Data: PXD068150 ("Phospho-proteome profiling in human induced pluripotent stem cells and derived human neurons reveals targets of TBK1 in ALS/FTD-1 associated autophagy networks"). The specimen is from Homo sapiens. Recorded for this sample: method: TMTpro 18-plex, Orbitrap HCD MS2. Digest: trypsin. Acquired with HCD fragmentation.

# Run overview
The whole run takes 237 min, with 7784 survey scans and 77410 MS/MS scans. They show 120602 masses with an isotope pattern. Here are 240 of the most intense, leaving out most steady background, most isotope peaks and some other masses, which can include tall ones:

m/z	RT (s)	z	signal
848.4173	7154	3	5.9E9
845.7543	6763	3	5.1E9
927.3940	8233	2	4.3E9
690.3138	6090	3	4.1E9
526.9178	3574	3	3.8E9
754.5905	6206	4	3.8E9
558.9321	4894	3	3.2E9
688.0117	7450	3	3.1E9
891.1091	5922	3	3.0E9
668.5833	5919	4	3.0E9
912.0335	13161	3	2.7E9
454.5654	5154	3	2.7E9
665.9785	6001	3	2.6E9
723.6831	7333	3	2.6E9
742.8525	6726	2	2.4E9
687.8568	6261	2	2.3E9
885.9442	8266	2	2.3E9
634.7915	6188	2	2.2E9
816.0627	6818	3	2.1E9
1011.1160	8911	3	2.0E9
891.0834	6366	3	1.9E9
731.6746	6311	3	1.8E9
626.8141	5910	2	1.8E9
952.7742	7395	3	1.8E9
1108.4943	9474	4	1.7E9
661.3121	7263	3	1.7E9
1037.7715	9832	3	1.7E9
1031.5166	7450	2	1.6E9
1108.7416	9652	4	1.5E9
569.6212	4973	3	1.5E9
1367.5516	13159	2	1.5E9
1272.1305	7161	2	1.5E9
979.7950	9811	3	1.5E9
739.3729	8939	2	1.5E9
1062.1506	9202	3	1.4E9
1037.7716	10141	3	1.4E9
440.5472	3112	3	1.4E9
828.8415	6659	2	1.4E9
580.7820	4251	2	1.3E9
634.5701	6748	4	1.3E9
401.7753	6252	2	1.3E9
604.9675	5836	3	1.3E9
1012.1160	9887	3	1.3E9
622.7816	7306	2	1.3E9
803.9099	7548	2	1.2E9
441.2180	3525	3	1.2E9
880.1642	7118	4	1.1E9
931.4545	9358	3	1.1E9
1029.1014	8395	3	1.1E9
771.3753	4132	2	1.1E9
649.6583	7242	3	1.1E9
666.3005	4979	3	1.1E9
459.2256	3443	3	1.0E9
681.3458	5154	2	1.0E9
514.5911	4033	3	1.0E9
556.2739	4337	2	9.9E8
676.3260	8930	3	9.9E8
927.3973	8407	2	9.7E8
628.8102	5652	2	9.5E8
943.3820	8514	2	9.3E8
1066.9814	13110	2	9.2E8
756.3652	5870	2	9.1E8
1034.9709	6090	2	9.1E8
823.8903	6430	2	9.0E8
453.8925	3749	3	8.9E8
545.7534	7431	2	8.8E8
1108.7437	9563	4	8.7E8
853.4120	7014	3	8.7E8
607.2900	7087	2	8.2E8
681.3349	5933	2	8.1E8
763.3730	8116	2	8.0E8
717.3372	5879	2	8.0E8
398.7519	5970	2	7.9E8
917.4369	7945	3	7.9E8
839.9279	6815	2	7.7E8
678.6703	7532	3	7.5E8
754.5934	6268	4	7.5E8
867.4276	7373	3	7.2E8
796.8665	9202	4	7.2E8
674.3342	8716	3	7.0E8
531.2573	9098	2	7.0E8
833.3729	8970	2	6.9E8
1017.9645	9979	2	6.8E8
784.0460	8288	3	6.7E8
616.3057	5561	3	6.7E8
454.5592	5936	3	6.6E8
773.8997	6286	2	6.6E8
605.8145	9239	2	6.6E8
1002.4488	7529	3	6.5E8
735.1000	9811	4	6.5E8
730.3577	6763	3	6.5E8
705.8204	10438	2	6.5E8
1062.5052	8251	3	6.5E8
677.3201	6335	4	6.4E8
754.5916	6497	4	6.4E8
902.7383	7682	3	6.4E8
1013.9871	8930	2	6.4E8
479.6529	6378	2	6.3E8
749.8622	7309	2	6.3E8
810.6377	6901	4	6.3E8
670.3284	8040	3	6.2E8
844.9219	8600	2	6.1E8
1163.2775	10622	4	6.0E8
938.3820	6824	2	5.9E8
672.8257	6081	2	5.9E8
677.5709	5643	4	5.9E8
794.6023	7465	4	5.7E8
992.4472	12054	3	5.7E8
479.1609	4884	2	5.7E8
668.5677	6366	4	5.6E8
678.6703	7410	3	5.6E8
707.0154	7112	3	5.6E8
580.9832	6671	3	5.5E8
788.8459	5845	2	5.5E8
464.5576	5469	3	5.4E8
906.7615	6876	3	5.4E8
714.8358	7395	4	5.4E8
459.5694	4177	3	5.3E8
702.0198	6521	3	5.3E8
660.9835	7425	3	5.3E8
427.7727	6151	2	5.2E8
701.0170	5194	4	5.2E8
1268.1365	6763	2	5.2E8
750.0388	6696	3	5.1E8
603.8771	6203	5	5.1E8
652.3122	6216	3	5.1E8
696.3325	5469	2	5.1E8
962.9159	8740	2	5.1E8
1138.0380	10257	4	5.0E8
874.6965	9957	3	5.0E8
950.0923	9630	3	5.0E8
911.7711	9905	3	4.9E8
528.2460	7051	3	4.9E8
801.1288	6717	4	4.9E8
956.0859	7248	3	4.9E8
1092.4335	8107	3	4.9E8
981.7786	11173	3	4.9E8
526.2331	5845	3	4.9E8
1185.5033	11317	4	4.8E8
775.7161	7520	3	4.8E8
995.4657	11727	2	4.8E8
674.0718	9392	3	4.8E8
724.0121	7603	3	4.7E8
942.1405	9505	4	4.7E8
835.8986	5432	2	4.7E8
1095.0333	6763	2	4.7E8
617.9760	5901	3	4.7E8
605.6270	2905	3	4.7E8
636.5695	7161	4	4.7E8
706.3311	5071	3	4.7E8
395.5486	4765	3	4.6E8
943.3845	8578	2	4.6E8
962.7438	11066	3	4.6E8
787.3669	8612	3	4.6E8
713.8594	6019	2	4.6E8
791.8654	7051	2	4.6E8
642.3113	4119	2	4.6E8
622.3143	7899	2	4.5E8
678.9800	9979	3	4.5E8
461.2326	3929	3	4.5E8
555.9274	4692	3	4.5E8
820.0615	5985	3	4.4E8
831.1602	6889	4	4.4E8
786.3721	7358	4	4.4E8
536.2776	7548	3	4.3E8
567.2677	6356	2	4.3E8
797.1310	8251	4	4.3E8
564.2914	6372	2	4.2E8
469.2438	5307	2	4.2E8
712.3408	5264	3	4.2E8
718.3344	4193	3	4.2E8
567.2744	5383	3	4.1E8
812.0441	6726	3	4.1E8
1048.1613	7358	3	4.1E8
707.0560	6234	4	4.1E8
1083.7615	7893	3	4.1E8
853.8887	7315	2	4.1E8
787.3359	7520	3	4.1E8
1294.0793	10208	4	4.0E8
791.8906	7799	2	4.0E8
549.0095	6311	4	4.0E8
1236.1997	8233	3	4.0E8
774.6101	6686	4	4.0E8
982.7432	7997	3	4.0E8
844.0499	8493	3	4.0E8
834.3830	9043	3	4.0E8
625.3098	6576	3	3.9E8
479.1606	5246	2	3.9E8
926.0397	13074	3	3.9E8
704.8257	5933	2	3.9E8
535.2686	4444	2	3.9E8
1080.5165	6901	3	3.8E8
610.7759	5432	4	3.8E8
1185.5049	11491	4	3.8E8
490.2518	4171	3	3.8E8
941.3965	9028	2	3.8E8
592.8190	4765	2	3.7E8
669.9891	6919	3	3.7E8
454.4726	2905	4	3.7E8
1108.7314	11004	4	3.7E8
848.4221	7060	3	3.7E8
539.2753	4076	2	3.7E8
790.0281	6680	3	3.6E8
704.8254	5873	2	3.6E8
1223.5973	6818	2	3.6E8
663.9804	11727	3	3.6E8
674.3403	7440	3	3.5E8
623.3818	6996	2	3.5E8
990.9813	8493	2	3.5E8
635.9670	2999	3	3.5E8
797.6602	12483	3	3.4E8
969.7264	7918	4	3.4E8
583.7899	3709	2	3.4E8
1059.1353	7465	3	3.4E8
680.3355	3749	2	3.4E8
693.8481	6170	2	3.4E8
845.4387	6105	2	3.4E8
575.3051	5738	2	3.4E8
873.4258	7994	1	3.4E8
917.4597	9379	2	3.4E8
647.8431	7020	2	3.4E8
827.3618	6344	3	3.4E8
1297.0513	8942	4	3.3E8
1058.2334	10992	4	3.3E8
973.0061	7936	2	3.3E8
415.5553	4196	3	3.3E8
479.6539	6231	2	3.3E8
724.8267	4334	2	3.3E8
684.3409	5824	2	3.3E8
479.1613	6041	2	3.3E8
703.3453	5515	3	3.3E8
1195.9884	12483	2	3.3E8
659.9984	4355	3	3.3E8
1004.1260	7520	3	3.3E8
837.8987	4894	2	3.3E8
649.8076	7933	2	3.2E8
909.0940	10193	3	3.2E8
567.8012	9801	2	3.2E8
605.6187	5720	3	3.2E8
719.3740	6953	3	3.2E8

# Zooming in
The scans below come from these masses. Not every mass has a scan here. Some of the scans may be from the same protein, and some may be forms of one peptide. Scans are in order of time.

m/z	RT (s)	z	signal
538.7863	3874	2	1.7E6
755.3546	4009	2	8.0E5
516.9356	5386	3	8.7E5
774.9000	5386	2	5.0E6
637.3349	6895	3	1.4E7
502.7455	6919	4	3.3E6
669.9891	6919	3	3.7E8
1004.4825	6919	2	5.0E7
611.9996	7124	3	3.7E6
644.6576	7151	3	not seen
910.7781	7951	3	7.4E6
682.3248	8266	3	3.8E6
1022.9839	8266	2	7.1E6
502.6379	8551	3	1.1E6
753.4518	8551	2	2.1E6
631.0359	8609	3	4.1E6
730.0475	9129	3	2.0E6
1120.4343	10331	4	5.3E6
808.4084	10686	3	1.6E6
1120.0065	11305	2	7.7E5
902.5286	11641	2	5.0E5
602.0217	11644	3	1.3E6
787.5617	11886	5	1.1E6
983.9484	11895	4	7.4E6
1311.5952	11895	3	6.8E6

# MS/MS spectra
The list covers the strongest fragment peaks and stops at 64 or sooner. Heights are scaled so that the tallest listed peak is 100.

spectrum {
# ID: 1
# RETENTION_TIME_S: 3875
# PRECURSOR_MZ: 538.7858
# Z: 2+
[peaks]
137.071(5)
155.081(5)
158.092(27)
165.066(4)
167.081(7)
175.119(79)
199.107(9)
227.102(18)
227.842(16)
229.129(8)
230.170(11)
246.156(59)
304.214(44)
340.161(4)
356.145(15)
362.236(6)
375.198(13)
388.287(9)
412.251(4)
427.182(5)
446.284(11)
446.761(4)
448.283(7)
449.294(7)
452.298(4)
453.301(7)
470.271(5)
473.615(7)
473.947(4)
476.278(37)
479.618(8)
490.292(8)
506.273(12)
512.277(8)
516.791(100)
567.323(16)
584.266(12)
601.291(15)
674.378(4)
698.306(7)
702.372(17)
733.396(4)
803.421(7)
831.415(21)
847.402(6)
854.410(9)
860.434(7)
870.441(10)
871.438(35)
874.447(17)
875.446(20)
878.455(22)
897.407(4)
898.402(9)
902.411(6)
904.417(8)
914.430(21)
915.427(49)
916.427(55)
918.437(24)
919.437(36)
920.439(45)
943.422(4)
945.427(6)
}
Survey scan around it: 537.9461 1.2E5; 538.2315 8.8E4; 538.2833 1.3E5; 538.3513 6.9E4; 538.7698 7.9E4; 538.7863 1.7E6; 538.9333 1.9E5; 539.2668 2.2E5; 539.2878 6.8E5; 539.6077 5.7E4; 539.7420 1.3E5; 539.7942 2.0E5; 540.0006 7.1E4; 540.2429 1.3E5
Likeliest peptide: [TMTpro]-GNPEEAR [confident]
Peak assignments: 175.12 y1 | 246.16 y2 | 476.28 b2 | 158.09 y1-17 | 831.42 b5 | 702.37 b4 | 356.15 internal PEE | 601.29 y5 | 375.20 y3 | 584.27 y5-17 | 229.13 y2-17 | 448.28 a2 | 698.31 y6-17 | 803.42 a5 | 362.24 b1 | 427.18 internal PEEA | 674.38 a4

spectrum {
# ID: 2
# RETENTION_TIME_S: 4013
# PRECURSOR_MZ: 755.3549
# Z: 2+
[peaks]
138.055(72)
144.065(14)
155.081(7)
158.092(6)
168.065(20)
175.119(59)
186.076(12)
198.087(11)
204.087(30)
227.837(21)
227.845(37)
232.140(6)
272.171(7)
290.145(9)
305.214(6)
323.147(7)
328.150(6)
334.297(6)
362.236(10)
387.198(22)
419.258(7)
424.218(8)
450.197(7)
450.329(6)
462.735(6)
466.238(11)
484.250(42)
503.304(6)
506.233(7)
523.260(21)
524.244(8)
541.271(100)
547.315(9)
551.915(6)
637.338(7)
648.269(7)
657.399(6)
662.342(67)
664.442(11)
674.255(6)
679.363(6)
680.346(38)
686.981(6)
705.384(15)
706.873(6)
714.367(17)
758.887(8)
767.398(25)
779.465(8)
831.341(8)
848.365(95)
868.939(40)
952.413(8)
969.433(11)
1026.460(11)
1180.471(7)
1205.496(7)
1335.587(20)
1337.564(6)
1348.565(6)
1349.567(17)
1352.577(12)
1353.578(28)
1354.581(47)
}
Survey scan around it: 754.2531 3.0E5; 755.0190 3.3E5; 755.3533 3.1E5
Likeliest peptide: [TMTpro]-GGQDC[Trioxidation]RGPPDR [fairly confident]
Peak assignments: 541.27 y5 | 848.37 y7 | 662.34 b4 | 175.12 y1 | 484.25 y4 | 680.35 y6-17 | 387.20 y3 | 523.26 y5-18 | 1335.59 b10 | 969.43 b6 | 1026.46 b7 | 466.24 y4-18 | 362.24 b1 | 547.32 b3 | 290.15 y2 | 524.24 y5-17 | 831.34 y7-17 | 952.41 b6-17 | 419.26 b2 | 155.08 internal GP | 305.21 whole tag | 679.36 y6-18 | 158.09 y1-17

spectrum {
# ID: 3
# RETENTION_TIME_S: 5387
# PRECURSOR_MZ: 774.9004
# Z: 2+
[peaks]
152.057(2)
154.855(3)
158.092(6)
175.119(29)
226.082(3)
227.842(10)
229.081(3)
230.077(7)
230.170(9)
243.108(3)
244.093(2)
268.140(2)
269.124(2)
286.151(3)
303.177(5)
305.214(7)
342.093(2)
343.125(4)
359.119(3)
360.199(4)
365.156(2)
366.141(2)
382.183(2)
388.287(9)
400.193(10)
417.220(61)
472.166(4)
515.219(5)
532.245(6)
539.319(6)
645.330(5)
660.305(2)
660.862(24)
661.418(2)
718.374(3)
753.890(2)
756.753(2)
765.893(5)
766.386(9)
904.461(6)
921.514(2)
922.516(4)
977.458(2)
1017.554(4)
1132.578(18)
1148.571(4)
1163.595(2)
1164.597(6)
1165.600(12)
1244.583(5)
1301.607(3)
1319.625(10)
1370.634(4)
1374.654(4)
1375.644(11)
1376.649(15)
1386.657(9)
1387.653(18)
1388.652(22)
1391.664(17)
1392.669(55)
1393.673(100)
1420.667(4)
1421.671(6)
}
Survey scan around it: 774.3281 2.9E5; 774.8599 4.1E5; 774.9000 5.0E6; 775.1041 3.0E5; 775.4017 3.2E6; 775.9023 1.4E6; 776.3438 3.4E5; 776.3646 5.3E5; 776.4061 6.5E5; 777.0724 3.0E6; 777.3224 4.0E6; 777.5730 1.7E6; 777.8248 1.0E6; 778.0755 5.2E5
Likeliest peptide: [Acetyl]-ADNEK[TMTpro]LDNQR [confident]
Peak assignments: 417.22 y3 | 175.12 y1 | 660.86 y8^2 | 1132.58 b7 | 400.19 y3-17 | 766.39 parent-17^2 | 305.21 whole tag | 904.46 b5 | 158.09 y1-17 | 539.32 y6^2 | 532.25 y4 | 303.18 y2 | 765.89 parent-18^2 | 645.33 y5 | 515.22 y4-17 | 343.13 b3 | 472.17 b4 | 1017.55 b6 | 718.37 y9^2 | 229.08 b2 | 286.15 y2-17 | 359.12 internal DNE | 661.42 internal K[TMTpro]LD

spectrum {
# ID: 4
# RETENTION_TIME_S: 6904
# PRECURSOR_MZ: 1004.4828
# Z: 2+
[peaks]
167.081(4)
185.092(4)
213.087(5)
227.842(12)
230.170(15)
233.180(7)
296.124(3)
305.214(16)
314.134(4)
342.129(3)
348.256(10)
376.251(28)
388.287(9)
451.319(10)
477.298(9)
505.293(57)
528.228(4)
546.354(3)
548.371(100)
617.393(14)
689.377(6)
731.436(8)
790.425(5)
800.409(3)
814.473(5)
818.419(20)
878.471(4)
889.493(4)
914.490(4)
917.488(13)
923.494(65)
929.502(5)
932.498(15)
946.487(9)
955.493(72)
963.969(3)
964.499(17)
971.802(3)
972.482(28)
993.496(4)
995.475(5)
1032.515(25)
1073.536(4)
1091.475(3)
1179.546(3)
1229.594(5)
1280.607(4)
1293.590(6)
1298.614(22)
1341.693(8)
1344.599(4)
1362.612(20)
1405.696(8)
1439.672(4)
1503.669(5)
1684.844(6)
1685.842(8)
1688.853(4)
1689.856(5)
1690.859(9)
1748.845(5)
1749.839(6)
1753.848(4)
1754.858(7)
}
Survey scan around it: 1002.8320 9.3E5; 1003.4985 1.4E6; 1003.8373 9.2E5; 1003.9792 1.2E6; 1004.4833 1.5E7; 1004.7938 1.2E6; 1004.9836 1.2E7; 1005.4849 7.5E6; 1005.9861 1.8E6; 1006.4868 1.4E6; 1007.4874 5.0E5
Likeliest peptide: [TMTpro]-AEPSEVDM[Oxidation]NS[Phospho]PK[TMTpro] [confident]
Peak assignments: 548.37 y2 | 955.49 parent-98^2 | 505.29 b2 | 972.48 parent-64^2 | 376.25 b1 | 1032.52 b7 | 1362.61 b10-98 | 818.42 b5 | 305.21 whole tag | 617.39 y3-98 | 917.49 b6 | 348.26 a1 | 451.32 y1 | 477.30 a2 | 731.44 y4-98 | 1405.70 y10-98 | 1293.59 b9 | 689.38 b4 | 995.48 parent-18^2 | 790.43 a5 | 1229.59 b9-64 | 1503.67 y10 | 314.13 internal EPS | 528.23 internal PSEVD | 993.50 y6-98 | 889.49 a6 | 878.47 y5-98 | 185.09 internal PS | 167.08 internal PS-18 | 1439.67 y10-64 | 296.12 internal EPS-18 | 800.41 b5-18 | 1091.48 y6 | 1179.55 b8

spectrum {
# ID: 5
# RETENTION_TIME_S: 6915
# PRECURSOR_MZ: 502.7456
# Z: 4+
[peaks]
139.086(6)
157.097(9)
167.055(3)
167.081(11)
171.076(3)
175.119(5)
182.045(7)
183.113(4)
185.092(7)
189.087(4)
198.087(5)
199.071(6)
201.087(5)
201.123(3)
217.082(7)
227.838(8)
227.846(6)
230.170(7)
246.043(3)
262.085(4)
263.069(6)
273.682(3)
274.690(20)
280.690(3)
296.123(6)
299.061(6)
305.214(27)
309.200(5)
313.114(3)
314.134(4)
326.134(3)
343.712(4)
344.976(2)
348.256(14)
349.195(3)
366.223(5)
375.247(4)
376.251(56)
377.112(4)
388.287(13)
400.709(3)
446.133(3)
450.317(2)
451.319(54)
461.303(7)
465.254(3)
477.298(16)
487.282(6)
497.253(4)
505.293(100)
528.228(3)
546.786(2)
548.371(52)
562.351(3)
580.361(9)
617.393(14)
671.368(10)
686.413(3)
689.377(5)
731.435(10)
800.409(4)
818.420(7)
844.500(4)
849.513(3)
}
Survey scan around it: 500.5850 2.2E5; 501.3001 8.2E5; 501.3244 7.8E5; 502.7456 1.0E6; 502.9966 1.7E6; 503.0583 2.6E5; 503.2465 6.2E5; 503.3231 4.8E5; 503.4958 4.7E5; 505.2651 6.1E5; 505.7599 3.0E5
Same neutral mass as scan 4, at another charge and at about the same time. Recurring here: that scan's b1, b2, b4, b5, y1 and y2.
Likeliest peptide: [TMTpro]-AEPSEVDM[Oxidation]NS[Phospho]PK[TMTpro] [confident]
Peak assignments: 505.29 b2 | 376.25 b1 | 451.32 y1 | 548.37 y2 | 305.21 whole tag | 274.69 y2^2 | 477.30 a2 | 348.26 a1 | 617.39 y3-98 | 167.08 internal PS-18 | 731.44 y4-98 | 671.37 b4-18 | 157.10 internal PS-28 | 217.08 internal SE | 185.09 internal PS | 818.42 b5 | 263.07 internal DM[Oxidation] | 199.07 internal SE-18 | 296.12 internal EPS-18 | 487.28 b2-18 | 309.20 y3-98^2 | 689.38 b4 | 366.22 y4-98^2 | 262.09 internal M[Oxidation]N | 189.09 internal SE-28 | 497.25 y6-98^2 | 314.13 internal EPS | 800.41 b5-18 | 377.11 internal DM[Oxidation]N | 528.23 internal PSEVD | 546.79 y7-98^2

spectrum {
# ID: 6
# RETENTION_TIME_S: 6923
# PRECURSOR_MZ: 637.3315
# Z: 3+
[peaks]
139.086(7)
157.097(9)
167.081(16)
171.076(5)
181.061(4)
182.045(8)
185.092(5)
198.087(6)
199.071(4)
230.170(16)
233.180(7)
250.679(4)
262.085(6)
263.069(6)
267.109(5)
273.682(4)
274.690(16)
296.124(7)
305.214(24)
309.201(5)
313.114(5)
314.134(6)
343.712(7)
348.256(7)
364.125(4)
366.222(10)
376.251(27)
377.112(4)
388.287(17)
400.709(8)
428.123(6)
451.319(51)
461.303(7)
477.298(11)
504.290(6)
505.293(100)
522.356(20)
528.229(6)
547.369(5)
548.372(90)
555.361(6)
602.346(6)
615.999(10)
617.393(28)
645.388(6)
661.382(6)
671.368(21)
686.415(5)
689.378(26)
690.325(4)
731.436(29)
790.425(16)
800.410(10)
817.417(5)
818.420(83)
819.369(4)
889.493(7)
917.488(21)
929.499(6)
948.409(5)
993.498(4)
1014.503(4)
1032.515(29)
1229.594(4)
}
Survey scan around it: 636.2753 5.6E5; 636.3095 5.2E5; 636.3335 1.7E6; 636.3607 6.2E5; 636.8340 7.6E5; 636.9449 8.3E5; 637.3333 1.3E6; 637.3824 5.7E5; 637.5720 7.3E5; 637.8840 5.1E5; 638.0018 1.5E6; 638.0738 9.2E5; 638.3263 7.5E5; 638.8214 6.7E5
Relative to scan 4, this peptide measures about 97.98 Da lighter. Shared peaks include that scan's b1, b2, b4, b5, b6, b7, y1 and y2. Moved by the same mass: that scan's y6 to 993.50.
Likeliest peptide: [TMTpro]-AEPSEVDM[Oxidation]NS[Dehydrated]PK[TMTpro] [fairly confident]
Peak assignments: 505.29 b2 | 548.37 y2 | 818.42 b5 | 451.32 y1 | 731.44 y4 | 1032.52 b7 | 617.39 y3 | 376.25 b1 | 689.38 b4 | 305.21 whole tag | 917.49 b6 | 671.37 b4-18 | 167.08 internal S[Dehydrated]P | 274.69 y2^2 | 790.43 a5 | 477.30 a2 | 616.00 parent-64^3 | 800.41 b5-18 | 366.22 y4^2 | 157.10 internal PS-28 | 348.26 a1 | 296.12 internal EPS-18 | 139.09 internal S[Dehydrated]P-28 | 889.49 a6 | 528.23 internal PSEVD | 314.13 internal EPS | 262.09 internal M[Oxidation]N | 929.50 y6-64 | 263.07 internal DM[Oxidation] | 602.35 b3 | 661.38 a4 | 185.09 internal PS | 309.20 y3^2 | 993.50 y6 | 377.11 internal DM[Oxidation]N | 1229.59 b9-64 | 1014.50 b7-18

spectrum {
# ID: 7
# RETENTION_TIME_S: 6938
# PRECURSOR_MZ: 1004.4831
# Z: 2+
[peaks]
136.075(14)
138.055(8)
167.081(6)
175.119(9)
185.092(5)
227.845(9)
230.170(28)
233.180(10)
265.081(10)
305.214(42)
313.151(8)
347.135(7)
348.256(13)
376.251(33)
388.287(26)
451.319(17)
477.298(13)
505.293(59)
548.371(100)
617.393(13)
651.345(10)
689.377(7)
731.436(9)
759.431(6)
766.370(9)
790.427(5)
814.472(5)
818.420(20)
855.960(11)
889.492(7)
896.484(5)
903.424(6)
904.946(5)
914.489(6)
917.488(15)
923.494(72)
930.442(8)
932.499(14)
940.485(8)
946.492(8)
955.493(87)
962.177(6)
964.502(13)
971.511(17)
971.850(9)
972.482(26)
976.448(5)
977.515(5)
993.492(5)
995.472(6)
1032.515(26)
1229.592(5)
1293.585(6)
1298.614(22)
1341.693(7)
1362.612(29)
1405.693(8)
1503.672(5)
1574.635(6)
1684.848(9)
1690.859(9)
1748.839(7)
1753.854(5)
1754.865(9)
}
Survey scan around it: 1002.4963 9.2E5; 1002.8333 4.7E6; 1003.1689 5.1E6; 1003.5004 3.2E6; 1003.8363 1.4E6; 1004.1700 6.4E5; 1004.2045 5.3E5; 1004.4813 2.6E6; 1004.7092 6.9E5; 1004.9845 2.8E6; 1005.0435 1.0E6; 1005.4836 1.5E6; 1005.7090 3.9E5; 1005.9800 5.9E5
The same precursor as scan 4. Recurring here: that scan's b4, b5, b6, b7, b9, y1, y2 and y10.
Likeliest peptide: [TMTpro]-AEPSEVDM[Oxidation]NS[Phospho]PK[TMTpro] [confident]
Peak assignments: 548.37 y2 | 955.49 parent-98^2 | 505.29 b2 | 305.21 whole tag | 376.25 b1 | 1362.61 b10-98 | 972.48 parent-64^2 | 1032.52 b7 | 818.42 b5 | 451.32 y1 | 917.49 b6 | 477.30 a2 | 348.26 a1 | 617.39 y3-98 | 731.44 y4-98 | 1405.69 y10-98 | 689.38 b4 | 889.49 a6 | 167.08 internal PS-18 | 1293.59 b9 | 995.47 parent-18^2 | 790.43 a5 | 1229.59 b9-64 | 185.09 internal PS | 976.45 y5 | 1503.67 y10 | 993.49 y6-98

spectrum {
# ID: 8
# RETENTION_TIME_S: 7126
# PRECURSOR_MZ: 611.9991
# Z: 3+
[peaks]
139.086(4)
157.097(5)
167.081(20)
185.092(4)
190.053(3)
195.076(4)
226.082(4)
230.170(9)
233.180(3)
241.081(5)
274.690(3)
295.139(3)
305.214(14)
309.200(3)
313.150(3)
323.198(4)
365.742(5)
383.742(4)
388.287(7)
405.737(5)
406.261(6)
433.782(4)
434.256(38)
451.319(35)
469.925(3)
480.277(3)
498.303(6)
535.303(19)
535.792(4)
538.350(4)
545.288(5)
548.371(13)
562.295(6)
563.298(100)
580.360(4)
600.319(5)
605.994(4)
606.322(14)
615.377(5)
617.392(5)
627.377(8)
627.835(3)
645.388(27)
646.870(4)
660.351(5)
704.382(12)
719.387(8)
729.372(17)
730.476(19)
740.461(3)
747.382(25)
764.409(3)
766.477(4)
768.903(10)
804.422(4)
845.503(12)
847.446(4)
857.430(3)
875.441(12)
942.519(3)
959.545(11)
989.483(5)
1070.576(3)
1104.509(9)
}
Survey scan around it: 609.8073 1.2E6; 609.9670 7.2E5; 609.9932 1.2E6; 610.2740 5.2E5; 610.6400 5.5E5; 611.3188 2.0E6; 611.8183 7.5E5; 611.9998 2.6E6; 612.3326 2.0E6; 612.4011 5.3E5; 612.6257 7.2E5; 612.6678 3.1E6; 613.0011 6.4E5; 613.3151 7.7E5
Likeliest peptide: [TMTpro]-EEPSQNDIS[Dehydrated]PK[TMTpro] [fairly confident]
Peak assignments: 563.30 b2 | 434.26 b1 | 451.32 y1 | 747.38 b4 | 167.08 internal S[Dehydrated]P | 730.48 y4 | 535.30 a2 | 729.37 b4-18 | 305.21 whole tag | 606.32 parent-17^3 | 548.37 y2 | 875.44 b5 | 845.50 y5 | 959.55 y6 | 1104.51 b7 | 719.39 a4 | 406.26 a1 | 660.35 b3 | 365.74 y4^2 | 989.48 b6 | 545.29 b2-18 | 157.10 internal PS-28 | 617.39 y3 | 185.09 internal PS | 139.09 internal S[Dehydrated]P-28 | 605.99 parent-18^3 | 535.79 y7-17^2 | 847.45 a5 | 295.14 internal PSQ-18 | 942.52 y6-17 | 313.15 internal PSQ | 309.20 y3^2 | 480.28 y6^2 | 274.69 y2^2 | 857.43 b5-18 | 1070.58 y7-17 | 627.84 y9-17^2

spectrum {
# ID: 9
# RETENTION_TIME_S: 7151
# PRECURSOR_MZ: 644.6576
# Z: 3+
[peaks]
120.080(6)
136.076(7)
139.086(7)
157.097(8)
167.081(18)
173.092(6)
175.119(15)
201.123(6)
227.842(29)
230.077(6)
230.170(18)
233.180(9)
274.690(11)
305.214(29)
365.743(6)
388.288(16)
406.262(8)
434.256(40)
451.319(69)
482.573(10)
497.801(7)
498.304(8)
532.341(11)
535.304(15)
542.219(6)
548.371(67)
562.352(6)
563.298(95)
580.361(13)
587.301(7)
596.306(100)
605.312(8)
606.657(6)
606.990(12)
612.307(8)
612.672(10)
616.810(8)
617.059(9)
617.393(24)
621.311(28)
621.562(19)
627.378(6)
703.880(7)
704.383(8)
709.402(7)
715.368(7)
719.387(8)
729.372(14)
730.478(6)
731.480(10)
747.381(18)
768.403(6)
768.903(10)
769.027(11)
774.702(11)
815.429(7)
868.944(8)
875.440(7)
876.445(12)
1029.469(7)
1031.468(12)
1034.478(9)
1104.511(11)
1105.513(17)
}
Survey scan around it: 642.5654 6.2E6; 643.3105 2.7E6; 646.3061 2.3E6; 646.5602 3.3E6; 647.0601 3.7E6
Against scan 8, the neutral mass is about 97.98 Da heavier. The peaks in common include scan 8's b1, b2, b4, b5, b7, y1, y2 and y2^2. Shifted by that mass: that scan's y3 to 715.37.
Likeliest peptide: [TMTpro]-EEPSQNDIS[Phospho]PK[TMTpro] [confident]
Peak assignments: 563.30 b2 | 451.32 y1 | 548.37 y2 | 434.26 b1 | 305.21 whole tag | 617.39 y3-98 | 747.38 b4 | 535.30 a2 | 729.37 b4-18 | 1104.51 b7 | 274.69 y2^2 | 719.39 a4 | 406.26 a1 | 715.37 y3 | 875.44 b5 | 542.22 internal PSQND | 730.48 y4-98 | 365.74 y4-98^2

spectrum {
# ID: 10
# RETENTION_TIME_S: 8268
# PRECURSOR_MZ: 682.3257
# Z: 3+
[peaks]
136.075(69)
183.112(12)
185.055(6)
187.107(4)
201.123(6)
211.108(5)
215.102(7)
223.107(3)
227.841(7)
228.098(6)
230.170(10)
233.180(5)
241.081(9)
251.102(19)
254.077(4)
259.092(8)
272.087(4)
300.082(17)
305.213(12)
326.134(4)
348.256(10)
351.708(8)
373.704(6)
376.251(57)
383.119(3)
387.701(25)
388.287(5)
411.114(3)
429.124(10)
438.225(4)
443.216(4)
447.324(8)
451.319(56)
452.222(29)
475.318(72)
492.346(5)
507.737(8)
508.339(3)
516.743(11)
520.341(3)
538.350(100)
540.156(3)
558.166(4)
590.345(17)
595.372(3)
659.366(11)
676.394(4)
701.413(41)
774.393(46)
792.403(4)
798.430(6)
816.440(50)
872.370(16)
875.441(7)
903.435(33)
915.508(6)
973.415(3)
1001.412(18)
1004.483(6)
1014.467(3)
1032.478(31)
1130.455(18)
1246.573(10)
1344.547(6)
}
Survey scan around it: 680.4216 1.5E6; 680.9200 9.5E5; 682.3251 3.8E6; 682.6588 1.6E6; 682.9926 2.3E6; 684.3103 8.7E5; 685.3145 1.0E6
Likeliest peptide: [TMTpro]-AVDS[Phospho]DEEVDYSK[TMTpro] [confident]
Peak assignments: 538.35 y2 | 475.32 b2 | 136.08 Y immonium | 376.25 b1 | 451.32 y1 | 816.44 y4 | 774.39 b5-98 | 701.41 y3 | 903.44 b6-98 | 1032.48 b7-98 | 251.10 internal YS | 1001.41 b6 | 1130.46 b7 | 590.35 b3 | 872.37 b5 | 305.21 whole tag | 659.37 b4-98 | 348.26 a1 | 1246.57 b9-98 | 241.08 internal EE-18 | 259.09 internal EE | 447.32 a2 | 215.10 internal VD | 915.51 y5 | 1344.55 b9 | 798.43 y4-18 | 187.11 internal VD-28 | 973.42 a6 | 520.34 y2-18 | 223.11 internal YS-28

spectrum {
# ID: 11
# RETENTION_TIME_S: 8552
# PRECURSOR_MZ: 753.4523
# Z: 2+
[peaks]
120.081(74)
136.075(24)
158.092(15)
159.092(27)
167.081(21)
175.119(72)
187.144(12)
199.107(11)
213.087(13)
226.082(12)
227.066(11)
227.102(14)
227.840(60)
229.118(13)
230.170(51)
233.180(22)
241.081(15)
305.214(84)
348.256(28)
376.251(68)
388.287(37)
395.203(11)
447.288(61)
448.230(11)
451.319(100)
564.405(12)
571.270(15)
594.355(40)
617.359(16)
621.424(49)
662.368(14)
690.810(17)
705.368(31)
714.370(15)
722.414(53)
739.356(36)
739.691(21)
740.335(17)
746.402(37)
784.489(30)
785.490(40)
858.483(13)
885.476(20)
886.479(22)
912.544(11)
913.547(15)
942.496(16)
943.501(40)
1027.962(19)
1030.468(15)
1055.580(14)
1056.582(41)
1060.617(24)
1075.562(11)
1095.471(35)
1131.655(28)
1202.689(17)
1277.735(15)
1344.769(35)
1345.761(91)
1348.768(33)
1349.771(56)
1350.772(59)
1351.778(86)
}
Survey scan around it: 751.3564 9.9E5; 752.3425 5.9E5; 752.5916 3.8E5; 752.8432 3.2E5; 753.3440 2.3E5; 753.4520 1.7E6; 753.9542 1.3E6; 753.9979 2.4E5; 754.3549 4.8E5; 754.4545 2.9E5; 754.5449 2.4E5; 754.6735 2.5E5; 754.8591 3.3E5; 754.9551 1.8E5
Likeliest peptide: [TMTpro]-AAFQYGIK[TMTpro] [confident]
Peak assignments: 451.32 y1 | 305.21 whole tag | 120.08 F immonium | 376.25 b1 | 447.29 b2 | 722.41 b4 | 621.42 y3 | 594.36 b3 | 784.49 y4 | 348.26 a1 | 136.08 Y immonium | 886.48 b5 isotope | 885.48 b5 | 942.50 b6 | 1055.58 b7 | 564.41 y2 | 912.54 y5

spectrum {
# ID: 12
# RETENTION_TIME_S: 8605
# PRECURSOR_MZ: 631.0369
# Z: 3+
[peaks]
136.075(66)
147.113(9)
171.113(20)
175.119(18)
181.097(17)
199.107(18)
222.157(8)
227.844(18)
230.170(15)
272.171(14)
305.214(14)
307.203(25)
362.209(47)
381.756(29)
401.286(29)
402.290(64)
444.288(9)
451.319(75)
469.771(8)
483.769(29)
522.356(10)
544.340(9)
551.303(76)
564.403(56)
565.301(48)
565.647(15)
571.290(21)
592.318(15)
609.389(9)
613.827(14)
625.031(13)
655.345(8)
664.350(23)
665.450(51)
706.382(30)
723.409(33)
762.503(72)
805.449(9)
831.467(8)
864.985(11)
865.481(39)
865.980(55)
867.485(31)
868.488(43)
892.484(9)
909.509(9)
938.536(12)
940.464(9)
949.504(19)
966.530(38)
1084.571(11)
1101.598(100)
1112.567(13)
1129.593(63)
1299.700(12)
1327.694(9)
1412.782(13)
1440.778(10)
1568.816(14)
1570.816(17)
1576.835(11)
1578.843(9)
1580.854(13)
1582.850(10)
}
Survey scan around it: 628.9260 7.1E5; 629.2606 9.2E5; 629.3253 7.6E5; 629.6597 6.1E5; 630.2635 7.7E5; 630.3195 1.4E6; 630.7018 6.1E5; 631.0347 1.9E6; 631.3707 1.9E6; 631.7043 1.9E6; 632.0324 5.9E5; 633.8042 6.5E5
Likeliest peptide: [TMTpro]-RFDVSGYPTLK[TMTpro] [tentative]; or [TMTpro]-RFDVSGYPTIK[TMTpro] [tentative]
I/L variants: identical fragment masses.
Peak assignments under the best match: 1101.60 a7 | 451.32 y1 | 762.50 y4 | 136.08 Y immonium | 1129.59 b7 | 564.40 y2 | 665.45 y3 | 565.30 b7^2 | 362.21 b3^2 | 966.53 b6 | 723.41 b3 | 706.38 b3-17 | 483.77 b6^2 | 381.76 y4^2 | 664.35 b9^2 | 171.11 internal PT-28 | 949.50 b6-17 | 199.11 internal PT | 181.10 internal PT-18 | 613.83 b8^2 | 305.21 whole tag | 1412.78 y10-18 | 1112.57 b7-17 | 625.03 parent-18^3 | 1299.70 a9 | 938.54 a6 | 1440.78 b10 | 805.45 b4-17 | 1327.69 b9 | 909.51 b5 | 892.48 b5-17 | 655.35 b9-18^2

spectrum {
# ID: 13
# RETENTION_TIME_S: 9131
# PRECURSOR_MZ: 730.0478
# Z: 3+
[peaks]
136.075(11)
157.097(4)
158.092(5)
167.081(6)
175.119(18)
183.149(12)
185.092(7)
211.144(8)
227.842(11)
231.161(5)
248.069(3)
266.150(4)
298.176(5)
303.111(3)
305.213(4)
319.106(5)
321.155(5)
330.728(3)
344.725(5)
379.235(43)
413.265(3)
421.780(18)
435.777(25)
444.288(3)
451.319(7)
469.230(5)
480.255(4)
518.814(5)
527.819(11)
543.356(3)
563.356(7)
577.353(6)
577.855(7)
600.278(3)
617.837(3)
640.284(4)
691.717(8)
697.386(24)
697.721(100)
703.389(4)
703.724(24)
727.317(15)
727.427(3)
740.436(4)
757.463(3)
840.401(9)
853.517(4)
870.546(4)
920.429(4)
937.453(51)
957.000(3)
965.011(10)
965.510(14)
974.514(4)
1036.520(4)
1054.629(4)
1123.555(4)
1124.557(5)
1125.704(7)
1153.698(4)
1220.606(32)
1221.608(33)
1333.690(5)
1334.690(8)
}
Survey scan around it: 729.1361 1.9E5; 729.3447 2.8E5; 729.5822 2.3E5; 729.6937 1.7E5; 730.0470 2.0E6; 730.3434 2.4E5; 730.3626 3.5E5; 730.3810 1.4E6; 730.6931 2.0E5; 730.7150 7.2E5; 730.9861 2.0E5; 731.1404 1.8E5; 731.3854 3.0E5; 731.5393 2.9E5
Likeliest peptide: [TMTpro]-RVQS[Phospho]LPSVPLSC[Carbamidomethyl]AAYR [confident]
Peak assignments: 937.45 y8 | 379.24 b4-98^2 | 1221.61 y11 isotope | 1220.61 y11 | 435.78 b5-98^2 | 697.39 parent-98^3 | 175.12 y1 | 727.32 y6 | 183.15 internal LP-28 | 136.08 Y immonium | 527.82 b7-98^2 | 840.40 y7 | 211.14 internal LP | 1334.69 y12 isotope | 577.86 b8-98^2 isotope | 185.09 internal PS | 577.35 b8-98^2 | 167.08 internal PS-18 | 231.16 b1^2 | 344.73 b3^2 | 298.18 internal LPS | 469.23 y8^2 | 1124.56 y10 isotope | 319.11 internal SC[Carbamidomethyl]A | 1333.69 y12 | 158.09 y1-17 | 321.16 y2-17 | 870.55 b5-98 | 920.43 y8-17 | 1036.52 y9 | 640.28 y5 | 1123.56 y10 | 1153.70 b8-98 | 305.21 whole tag | 480.26 y4 | 1054.63 b7-98 | 157.10 internal PS-28 | 600.28 internal PLSC[Carbamidomethyl]AA | 543.36 b2-17 | 303.11 internal C[Carbamidomethyl]AA | 757.46 b4-98 | 248.07 internal SC[Carbamidomethyl]

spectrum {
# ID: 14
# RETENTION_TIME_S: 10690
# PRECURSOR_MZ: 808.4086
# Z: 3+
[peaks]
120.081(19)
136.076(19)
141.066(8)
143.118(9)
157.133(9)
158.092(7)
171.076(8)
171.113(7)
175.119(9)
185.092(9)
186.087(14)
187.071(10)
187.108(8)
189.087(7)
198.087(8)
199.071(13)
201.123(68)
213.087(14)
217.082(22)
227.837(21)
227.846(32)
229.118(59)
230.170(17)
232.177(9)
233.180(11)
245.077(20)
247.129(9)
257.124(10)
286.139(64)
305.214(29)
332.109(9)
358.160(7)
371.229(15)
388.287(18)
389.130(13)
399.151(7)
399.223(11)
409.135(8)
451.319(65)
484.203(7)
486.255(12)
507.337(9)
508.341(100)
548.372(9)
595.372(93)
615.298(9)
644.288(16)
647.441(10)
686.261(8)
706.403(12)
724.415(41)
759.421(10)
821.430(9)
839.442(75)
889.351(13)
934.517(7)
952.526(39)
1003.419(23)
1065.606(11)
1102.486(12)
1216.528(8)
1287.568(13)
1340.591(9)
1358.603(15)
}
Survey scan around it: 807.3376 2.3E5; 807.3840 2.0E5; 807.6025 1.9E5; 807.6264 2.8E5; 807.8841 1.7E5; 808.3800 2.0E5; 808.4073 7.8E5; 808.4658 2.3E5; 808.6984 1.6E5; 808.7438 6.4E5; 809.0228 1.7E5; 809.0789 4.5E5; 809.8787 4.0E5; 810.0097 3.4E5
Likeliest peptide: DLGLSESGEDVNAAILDESGK[TMTpro] [confident]
Peak assignments: 508.34 y2 | 595.37 y3 | 839.44 y5 | 201.12 a2 | 451.32 y1 | 286.14 b3 | 229.12 b2 | 724.42 y4 | 952.53 y6 | 305.21 whole tag | 1003.42 b10 | 217.08 internal SE | 245.08 internal ED | 371.23 a4 | 1358.60 b14 | 186.09 internal NA | 389.13 internal SGED | 199.07 internal SE-18 | 1287.57 b13 | 706.40 y4-18 | 486.26 b5 | 1102.49 b11 | 399.22 b4 | 1065.61 y7 | 257.12 internal NAA | 187.07 internal GE | 1340.59 b14-18 | 332.11 internal DES | 615.30 b6 | 143.12 internal LG-28 | 821.43 y5-18 | 1216.53 b12 | 158.09 internal NA-28 | 358.16 internal LDE | 934.52 y6-18 | 171.11 internal LG | 189.09 internal SE-28

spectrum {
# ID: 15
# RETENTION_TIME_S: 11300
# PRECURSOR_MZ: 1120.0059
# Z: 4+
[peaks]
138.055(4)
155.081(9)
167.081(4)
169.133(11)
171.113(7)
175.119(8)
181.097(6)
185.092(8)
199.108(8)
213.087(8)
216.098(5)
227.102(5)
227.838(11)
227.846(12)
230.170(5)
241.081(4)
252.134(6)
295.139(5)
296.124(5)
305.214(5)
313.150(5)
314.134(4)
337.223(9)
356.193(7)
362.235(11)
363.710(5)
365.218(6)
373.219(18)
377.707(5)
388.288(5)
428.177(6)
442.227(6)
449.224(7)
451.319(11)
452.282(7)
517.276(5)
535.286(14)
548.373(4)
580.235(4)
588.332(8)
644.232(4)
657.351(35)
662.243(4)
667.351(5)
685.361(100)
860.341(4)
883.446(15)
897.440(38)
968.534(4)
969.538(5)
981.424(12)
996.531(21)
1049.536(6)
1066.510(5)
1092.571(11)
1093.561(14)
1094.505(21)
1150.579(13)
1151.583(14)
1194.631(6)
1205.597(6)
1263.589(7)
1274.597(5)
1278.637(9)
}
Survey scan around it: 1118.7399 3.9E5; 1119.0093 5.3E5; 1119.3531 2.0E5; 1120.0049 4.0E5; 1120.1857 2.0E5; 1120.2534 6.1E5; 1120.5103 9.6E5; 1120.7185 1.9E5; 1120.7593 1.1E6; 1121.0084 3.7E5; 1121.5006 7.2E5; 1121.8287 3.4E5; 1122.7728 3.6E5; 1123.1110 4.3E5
Likeliest peptide: [TMTpro]-GPES[Phospho]PELPTPSENSM[Oxidation]PPGLST[Phospho]PTASQEGAGPVPDPSQPTR [doubtful]; or [TMTpro]-GPES[Phospho]PELPTPSENSM[Oxidation]PPGLSTPTAS[Phospho]QEGAGPVPDPSQPTR [doubtful]; or [TMTpro]-GPES[Phospho]PELPTPSENS[Phospho]M[Oxidation]PPGLSTPTASQEGAGPVPDPSQPTR [doubtful]; or [TMTpro]-GPES[Phospho]PELPTPSENSM[Oxidation]PPGLS[Phospho]TPTASQEGAGPVPDPSQPTR [doubtful]
The site of the modification is ambiguous.
Peak assignments under the best match: 685.36 y6 | 897.44 y8 | 657.35 b4-98 | 1094.51 b7 | 996.53 b7-98 | 373.22 y3 | 883.45 b6-98 | 1151.58 y11 isotope | 1093.56 y10 | 1150.58 y11 | 981.42 b6 | 362.24 b1 | 155.08 internal PG | 1278.64 y13 | 213.09 internal PD | 199.11 internal PT | 175.12 y1 | 185.09 internal PS | 588.33 b3 | 356.19 y3-17 | 449.22 y8^2 | 171.11 internal GL | 181.10 internal PT-18 | 1194.63 b9-98 | 252.13 internal PPG | 365.22 internal PPGL | 428.18 internal PSEN | 227.10 internal PE | 1066.51 a7 | 296.12 internal PSE-18 | 305.21 whole tag | 216.10 internal SQ | 313.15 internal PSQ | 295.14 internal PSQ-18 | 1274.60 b9-18 | 667.35 y6-18 | 167.08 internal PS-18 | 314.13 internal PSE | 662.24 internal PSENSM[Oxidation]

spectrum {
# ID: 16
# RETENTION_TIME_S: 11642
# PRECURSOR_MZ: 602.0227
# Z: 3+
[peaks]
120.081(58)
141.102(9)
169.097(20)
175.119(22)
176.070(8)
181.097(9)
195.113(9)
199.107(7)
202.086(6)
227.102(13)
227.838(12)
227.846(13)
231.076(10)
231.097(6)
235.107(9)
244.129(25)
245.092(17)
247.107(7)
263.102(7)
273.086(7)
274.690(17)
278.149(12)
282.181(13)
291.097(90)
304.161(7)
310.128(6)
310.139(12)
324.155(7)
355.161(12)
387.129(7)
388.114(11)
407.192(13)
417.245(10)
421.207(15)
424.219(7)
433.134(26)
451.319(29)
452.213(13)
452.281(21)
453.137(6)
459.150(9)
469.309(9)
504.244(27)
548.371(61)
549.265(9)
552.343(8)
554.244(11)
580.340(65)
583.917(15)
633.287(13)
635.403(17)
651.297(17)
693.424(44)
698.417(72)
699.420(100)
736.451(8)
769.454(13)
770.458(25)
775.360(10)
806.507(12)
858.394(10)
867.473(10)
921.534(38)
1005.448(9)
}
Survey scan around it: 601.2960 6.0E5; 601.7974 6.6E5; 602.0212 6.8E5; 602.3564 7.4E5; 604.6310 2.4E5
Likeliest peptide: [TMTpro]-FQILDFTSPK[TMTpro] [confident]
Peak assignments: 580.34 b2 | 548.37 y2 | 120.08 F immonium | 693.42 b3 | 921.53 b5 | 451.32 y1 | 452.28 b1 | 635.40 y3 | 274.69 y2^2 | 806.51 b4 | 736.45 y4 | 552.34 a2

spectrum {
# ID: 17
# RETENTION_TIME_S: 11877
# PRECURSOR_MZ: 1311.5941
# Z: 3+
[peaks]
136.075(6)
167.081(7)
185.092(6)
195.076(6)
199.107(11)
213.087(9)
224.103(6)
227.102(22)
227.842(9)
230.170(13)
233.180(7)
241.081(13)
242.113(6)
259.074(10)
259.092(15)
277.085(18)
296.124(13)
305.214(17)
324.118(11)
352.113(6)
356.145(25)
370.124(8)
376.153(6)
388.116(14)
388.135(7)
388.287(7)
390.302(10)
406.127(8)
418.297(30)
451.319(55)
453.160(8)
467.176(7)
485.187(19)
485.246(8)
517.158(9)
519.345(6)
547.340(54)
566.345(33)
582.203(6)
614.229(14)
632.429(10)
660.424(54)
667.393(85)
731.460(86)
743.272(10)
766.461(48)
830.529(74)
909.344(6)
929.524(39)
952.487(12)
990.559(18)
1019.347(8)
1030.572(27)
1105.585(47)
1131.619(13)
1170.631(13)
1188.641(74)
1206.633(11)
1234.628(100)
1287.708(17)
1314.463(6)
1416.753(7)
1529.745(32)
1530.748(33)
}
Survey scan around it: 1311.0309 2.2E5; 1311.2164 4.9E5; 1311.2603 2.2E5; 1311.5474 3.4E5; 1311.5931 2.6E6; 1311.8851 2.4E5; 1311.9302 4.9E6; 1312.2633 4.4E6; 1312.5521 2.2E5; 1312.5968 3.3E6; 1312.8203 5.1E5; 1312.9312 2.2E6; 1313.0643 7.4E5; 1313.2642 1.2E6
Likeliest peptide: [TMTpro]-LELAVC[Carbamidomethyl]DEPS[Phospho]EPEEEEEM[Oxidation]EVGTTYVTDK[TMTpro] [confident]
Peak assignments: 1234.63 b8 | 731.46 b4 | 667.39 y3 | 830.53 b5 | 1188.64 y8 | 451.32 y1 | 660.42 b3 | 547.34 b2 | 766.46 y4 | 1105.59 b7 | 929.52 y5 | 1530.75 b11-98 isotope | 566.35 y2 | 1529.75 b11-98 | 418.30 b1 | 1030.57 y6 | 356.15 internal EPE | 227.10 internal EP | 485.19 internal EPEE | 277.09 internal EM[Oxidation] | 990.56 b6 | 305.21 whole tag | 1287.71 y9 | 259.09 internal EE | 388.12 internal EEM[Oxidation]-18 | 614.23 internal PEEEE | 241.08 internal EE-18 | 1170.63 y8-18 | 1131.62 y7 | 1206.63 a8 | 199.11 internal EP-28 | 259.07 internal EM[Oxidation]-18 | 390.30 a1 | 632.43 a3 | 743.27 internal PEEEEE | 370.12 internal EEE-18 | 406.13 internal EEM[Oxidation] | 388.14 internal EEE | 1416.75 y10 | 136.08 Y immonium | 519.35 a2 | 376.15 internal M[Oxidation]EV

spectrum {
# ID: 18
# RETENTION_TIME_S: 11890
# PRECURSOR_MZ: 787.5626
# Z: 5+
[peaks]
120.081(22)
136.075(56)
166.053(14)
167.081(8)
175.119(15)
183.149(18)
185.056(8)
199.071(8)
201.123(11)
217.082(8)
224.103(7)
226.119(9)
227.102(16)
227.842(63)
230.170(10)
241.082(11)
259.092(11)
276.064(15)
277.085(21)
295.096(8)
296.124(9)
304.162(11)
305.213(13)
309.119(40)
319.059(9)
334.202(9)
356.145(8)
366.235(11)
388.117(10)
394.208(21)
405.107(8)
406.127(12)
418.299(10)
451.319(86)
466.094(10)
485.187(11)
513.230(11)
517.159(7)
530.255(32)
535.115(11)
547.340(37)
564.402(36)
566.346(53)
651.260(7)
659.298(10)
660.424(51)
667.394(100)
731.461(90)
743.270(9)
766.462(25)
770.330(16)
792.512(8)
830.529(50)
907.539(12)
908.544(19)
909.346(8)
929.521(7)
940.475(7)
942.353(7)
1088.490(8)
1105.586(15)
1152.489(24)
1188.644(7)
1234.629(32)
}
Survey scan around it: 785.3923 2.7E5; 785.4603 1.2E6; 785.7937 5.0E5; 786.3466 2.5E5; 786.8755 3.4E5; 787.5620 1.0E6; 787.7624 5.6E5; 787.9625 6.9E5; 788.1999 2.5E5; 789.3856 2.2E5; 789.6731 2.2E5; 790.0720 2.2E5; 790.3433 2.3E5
Likeliest peptide: [TMTpro]-LELAVC[Carbamidomethyl]DEPS[Phospho]EPEEEEEM[Oxidation]EVGTTYVTDK[TMTpro] via the M+1 peak [fairly confident]
Peak assignments: 667.39 y3 | 731.46 b4 | 451.32 y1 | 136.08 Y immonium | 566.35 y2 | 660.42 b3 | 830.53 b5 | 547.34 b2 | 1234.63 b8 | 766.46 y4 | 277.09 internal EM[Oxidation] | 227.10 internal EP | 276.06 internal C[Carbamidomethyl]D | 1105.59 b7 | 305.21 whole tag | 406.13 internal EEM[Oxidation] | 259.09 internal EE | 485.19 internal EPEE | 201.12 internal VT | 241.08 internal EE-18 | 388.12 internal EEM[Oxidation]-18 | 418.30 b1 | 334.20 y3^2 | 743.27 internal PEEEEE | 405.11 internal C[Carbamidomethyl]DE | 356.15 internal EPE | 199.07 internal TD-18 | 217.08 internal TD | 1188.64 y8 | 929.52 y5

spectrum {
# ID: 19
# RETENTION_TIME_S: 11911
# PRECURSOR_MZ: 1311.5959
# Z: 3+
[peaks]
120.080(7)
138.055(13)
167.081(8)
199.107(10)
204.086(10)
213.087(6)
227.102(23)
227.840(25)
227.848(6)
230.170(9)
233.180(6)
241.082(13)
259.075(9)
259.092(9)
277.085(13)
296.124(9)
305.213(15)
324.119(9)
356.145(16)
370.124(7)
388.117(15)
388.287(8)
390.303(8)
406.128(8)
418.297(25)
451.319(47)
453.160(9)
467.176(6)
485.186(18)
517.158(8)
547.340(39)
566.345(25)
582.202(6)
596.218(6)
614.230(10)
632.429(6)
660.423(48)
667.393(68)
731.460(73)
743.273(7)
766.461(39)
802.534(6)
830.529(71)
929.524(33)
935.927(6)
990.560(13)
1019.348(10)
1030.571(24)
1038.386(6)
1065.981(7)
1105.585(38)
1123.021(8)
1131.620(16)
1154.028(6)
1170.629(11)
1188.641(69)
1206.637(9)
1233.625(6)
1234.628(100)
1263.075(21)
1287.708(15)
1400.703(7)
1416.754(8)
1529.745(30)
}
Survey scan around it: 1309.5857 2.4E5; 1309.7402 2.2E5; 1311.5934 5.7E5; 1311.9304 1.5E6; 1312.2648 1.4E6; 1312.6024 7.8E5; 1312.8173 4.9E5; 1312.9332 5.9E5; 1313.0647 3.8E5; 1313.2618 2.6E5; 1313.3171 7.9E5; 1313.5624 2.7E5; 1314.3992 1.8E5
Same precursor as scan 17. Shared peaks include scan 17's y3, y4, y5, y6, y7, y8, y9 and y10.
Likeliest peptide: [TMTpro]-LELAVC[Carbamidomethyl]DEPS[Phospho]EPEEEEEM[Oxidation]EVGTTYVTDK[TMTpro] [confident]
Peak assignments: 1234.63 b8 | 731.46 b4 | 830.53 b5 | 1188.64 y8 | 667.39 y3 | 660.42 b3 | 451.32 y1 | 547.34 b2 | 766.46 y4 | 1105.59 b7 | 929.52 y5 | 1529.75 b11-98 | 566.35 y2 | 418.30 b1 | 1030.57 y6 | 227.10 internal EP | 485.19 internal EPEE | 356.15 internal EPE | 1131.62 y7 | 1287.71 y9 | 388.12 internal EEM[Oxidation]-18 | 305.21 whole tag | 241.08 internal EE-18 | 277.09 internal EM[Oxidation] | 990.56 b6 | 1170.63 y8-18 | 614.23 internal PEEEE | 199.11 internal EP-28 | 1206.64 a8 | 259.08 internal EM[Oxidation]-18 | 259.09 internal EE | 1416.75 y10 | 406.13 internal EEM[Oxidation] | 390.30 a1 | 743.27 internal PEEEEE | 1400.70 b10-98 | 802.53 a5 | 632.43 a3

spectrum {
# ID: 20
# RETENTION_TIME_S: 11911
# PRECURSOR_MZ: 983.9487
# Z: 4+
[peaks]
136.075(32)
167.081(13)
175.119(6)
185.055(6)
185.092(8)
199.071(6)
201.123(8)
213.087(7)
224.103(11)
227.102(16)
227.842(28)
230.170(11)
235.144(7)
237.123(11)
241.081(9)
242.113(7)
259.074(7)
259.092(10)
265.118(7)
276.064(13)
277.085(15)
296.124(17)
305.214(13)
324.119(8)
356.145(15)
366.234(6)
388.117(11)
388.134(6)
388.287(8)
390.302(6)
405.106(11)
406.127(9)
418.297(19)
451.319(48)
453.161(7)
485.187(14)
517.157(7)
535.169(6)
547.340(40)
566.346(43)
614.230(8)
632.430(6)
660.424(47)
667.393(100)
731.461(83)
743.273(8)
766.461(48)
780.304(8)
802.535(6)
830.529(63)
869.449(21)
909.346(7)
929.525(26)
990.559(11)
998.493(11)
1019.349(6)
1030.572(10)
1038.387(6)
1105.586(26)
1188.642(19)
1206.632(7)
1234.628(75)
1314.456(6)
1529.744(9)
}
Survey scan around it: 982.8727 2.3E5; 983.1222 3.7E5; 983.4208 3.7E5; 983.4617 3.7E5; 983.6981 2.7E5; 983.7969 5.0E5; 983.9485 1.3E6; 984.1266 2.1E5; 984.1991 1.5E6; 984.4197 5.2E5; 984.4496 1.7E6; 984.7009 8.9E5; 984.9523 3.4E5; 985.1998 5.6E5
Same neutral mass as scan 19, at another charge and at about the same time. Recurring here: that scan's b8, y1, y2, y3, y4, y5, y6 and y8.
Likeliest peptide: [TMTpro]-LELAVC[Carbamidomethyl]DEPS[Phospho]EPEEEEEM[Oxidation]EVGTTYVTDK[TMTpro] [confident]
Peak assignments: 667.39 y3 | 731.46 b4 | 1234.63 b8 | 830.53 b5 | 766.46 y4 | 451.32 y1 | 660.42 b3 | 566.35 y2 | 547.34 b2 | 136.08 Y immonium | 1105.59 b7 | 929.53 y5 | 418.30 b1 | 1188.64 y8 | 227.10 internal EP | 277.09 internal EM[Oxidation] | 356.15 internal EPE | 485.19 internal EPEE | 276.06 internal C[Carbamidomethyl]D | 305.21 whole tag | 405.11 internal C[Carbamidomethyl]DE | 237.12 internal TY-28 | 388.12 internal EEM[Oxidation]-18 | 990.56 b6 | 1030.57 y6 | 259.09 internal EE | 1529.74 b11-98 | 241.08 internal EE-18 | 406.13 internal EEM[Oxidation] | 614.23 internal PEEEE | 201.12 internal VT | 743.27 internal PEEEEE | 259.07 internal EM[Oxidation]-18 | 265.12 internal TY | 1206.63 a8 | 802.54 a5 | 535.17 internal EEEM[Oxidation] | 632.43 a3 | 388.13 internal EEE | 390.30 a1

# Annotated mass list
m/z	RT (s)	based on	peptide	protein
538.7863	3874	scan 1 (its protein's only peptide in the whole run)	[TMTpro]-GNPEEAR	BDH2 (rests on one peptide)
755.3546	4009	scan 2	[TMTpro]-GGQDC[Trioxidation]RGPPDR	WDR33
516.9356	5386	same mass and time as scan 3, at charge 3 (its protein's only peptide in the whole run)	[Acetyl]-ADNEK[TMTpro]LDNQR	KPNA4 (rests on one peptide)
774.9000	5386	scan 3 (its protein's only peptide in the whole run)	[Acetyl]-ADNEK[TMTpro]LDNQR	KPNA4 (rests on one peptide)
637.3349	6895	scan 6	[TMTpro]-AEPSEVDM[Oxidation]NS[Dehydrated]PK[TMTpro]	DDX21
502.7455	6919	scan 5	[TMTpro]-AEPSEVDM[Oxidation]NS[Phospho]PK[TMTpro]	DDX21
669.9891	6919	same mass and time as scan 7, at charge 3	[TMTpro]-AEPSEVDM[Oxidation]NS[Phospho]PK[TMTpro]	DDX21
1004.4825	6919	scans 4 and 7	[TMTpro]-AEPSEVDM[Oxidation]NS[Phospho]PK[TMTpro]	DDX21
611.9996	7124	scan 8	[TMTpro]-EEPSQNDIS[Dehydrated]PK[TMTpro]	DDX21
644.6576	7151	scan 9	[TMTpro]-EEPSQNDIS[Phospho]PK[TMTpro]	DDX21
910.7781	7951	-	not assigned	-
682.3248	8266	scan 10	[TMTpro]-AVDS[Phospho]DEEVDYSK[TMTpro]	IK
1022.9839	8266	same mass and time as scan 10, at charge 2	[TMTpro]-AVDS[Phospho]DEEVDYSK[TMTpro]	IK
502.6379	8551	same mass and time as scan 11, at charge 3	[TMTpro]-AAFQYGIK[TMTpro]	IK
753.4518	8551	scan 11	[TMTpro]-AAFQYGIK[TMTpro]	IK
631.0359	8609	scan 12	[TMTpro]-RFDVSGYPTLK[TMTpro] (I or L uncertain)	PDIA4
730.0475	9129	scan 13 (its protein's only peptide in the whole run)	[TMTpro]-RVQS[Phospho]LPSVPLSC[Carbamidomethyl]AAYR	PNPLA2 (rests on one peptide)
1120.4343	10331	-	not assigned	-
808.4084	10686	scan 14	DLGLSESGEDVNAAILDESGK[TMTpro]	PDIA4
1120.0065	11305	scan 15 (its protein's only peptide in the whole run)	[TMTpro]-GPES[Phospho]PELPTPSENSM[Oxidation]PPGLST[Phospho]PTASQEGAGPVPDPSQPTR (only a guess)	MICAL1, if the peptide is right (rests on one peptide)
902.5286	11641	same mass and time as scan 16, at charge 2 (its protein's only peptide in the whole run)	[TMTpro]-FQILDFTSPK[TMTpro]	MRPL1 (rests on one peptide)
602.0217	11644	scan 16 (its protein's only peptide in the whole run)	[TMTpro]-FQILDFTSPK[TMTpro]	MRPL1 (rests on one peptide)
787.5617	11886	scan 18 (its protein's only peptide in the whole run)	[TMTpro]-LELAVC[Carbamidomethyl]DEPS[Phospho]EPEEEEEM[Oxidation]EVGTTYVTDK[TMTpro] via the M+1 peak	MSH6 (rests on one peptide)
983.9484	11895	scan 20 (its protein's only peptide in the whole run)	[TMTpro]-LELAVC[Carbamidomethyl]DEPS[Phospho]EPEEEEEM[Oxidation]EVGTTYVTDK[TMTpro]	MSH6 (rests on one peptide)
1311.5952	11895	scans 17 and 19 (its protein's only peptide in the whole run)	[TMTpro]-LELAVC[Carbamidomethyl]DEPS[Phospho]EPEEEEEM[Oxidation]EVGTTYVTDK[TMTpro]	MSH6 (rests on one peptide)

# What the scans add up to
- Scans 4, 5, 6, 7, 8 and 9: 2 peptides of Nucleolar RNA helicase 2 (DDX21, Q9NR30). These scans cover residues 62-73 and 81-91 of its 783 residues.
- Scans 10 and 11: 2 peptides of Protein Red (IK, Q13123). These scans cover residues 457-468 and 502-509 of its 557 residues.
- Scans 12 and 14: 2 peptides of Protein disulfide-isomerase A4 (PDIA4, P13667). These scans cover residues 131-141 and 464-484 of its 645 residues.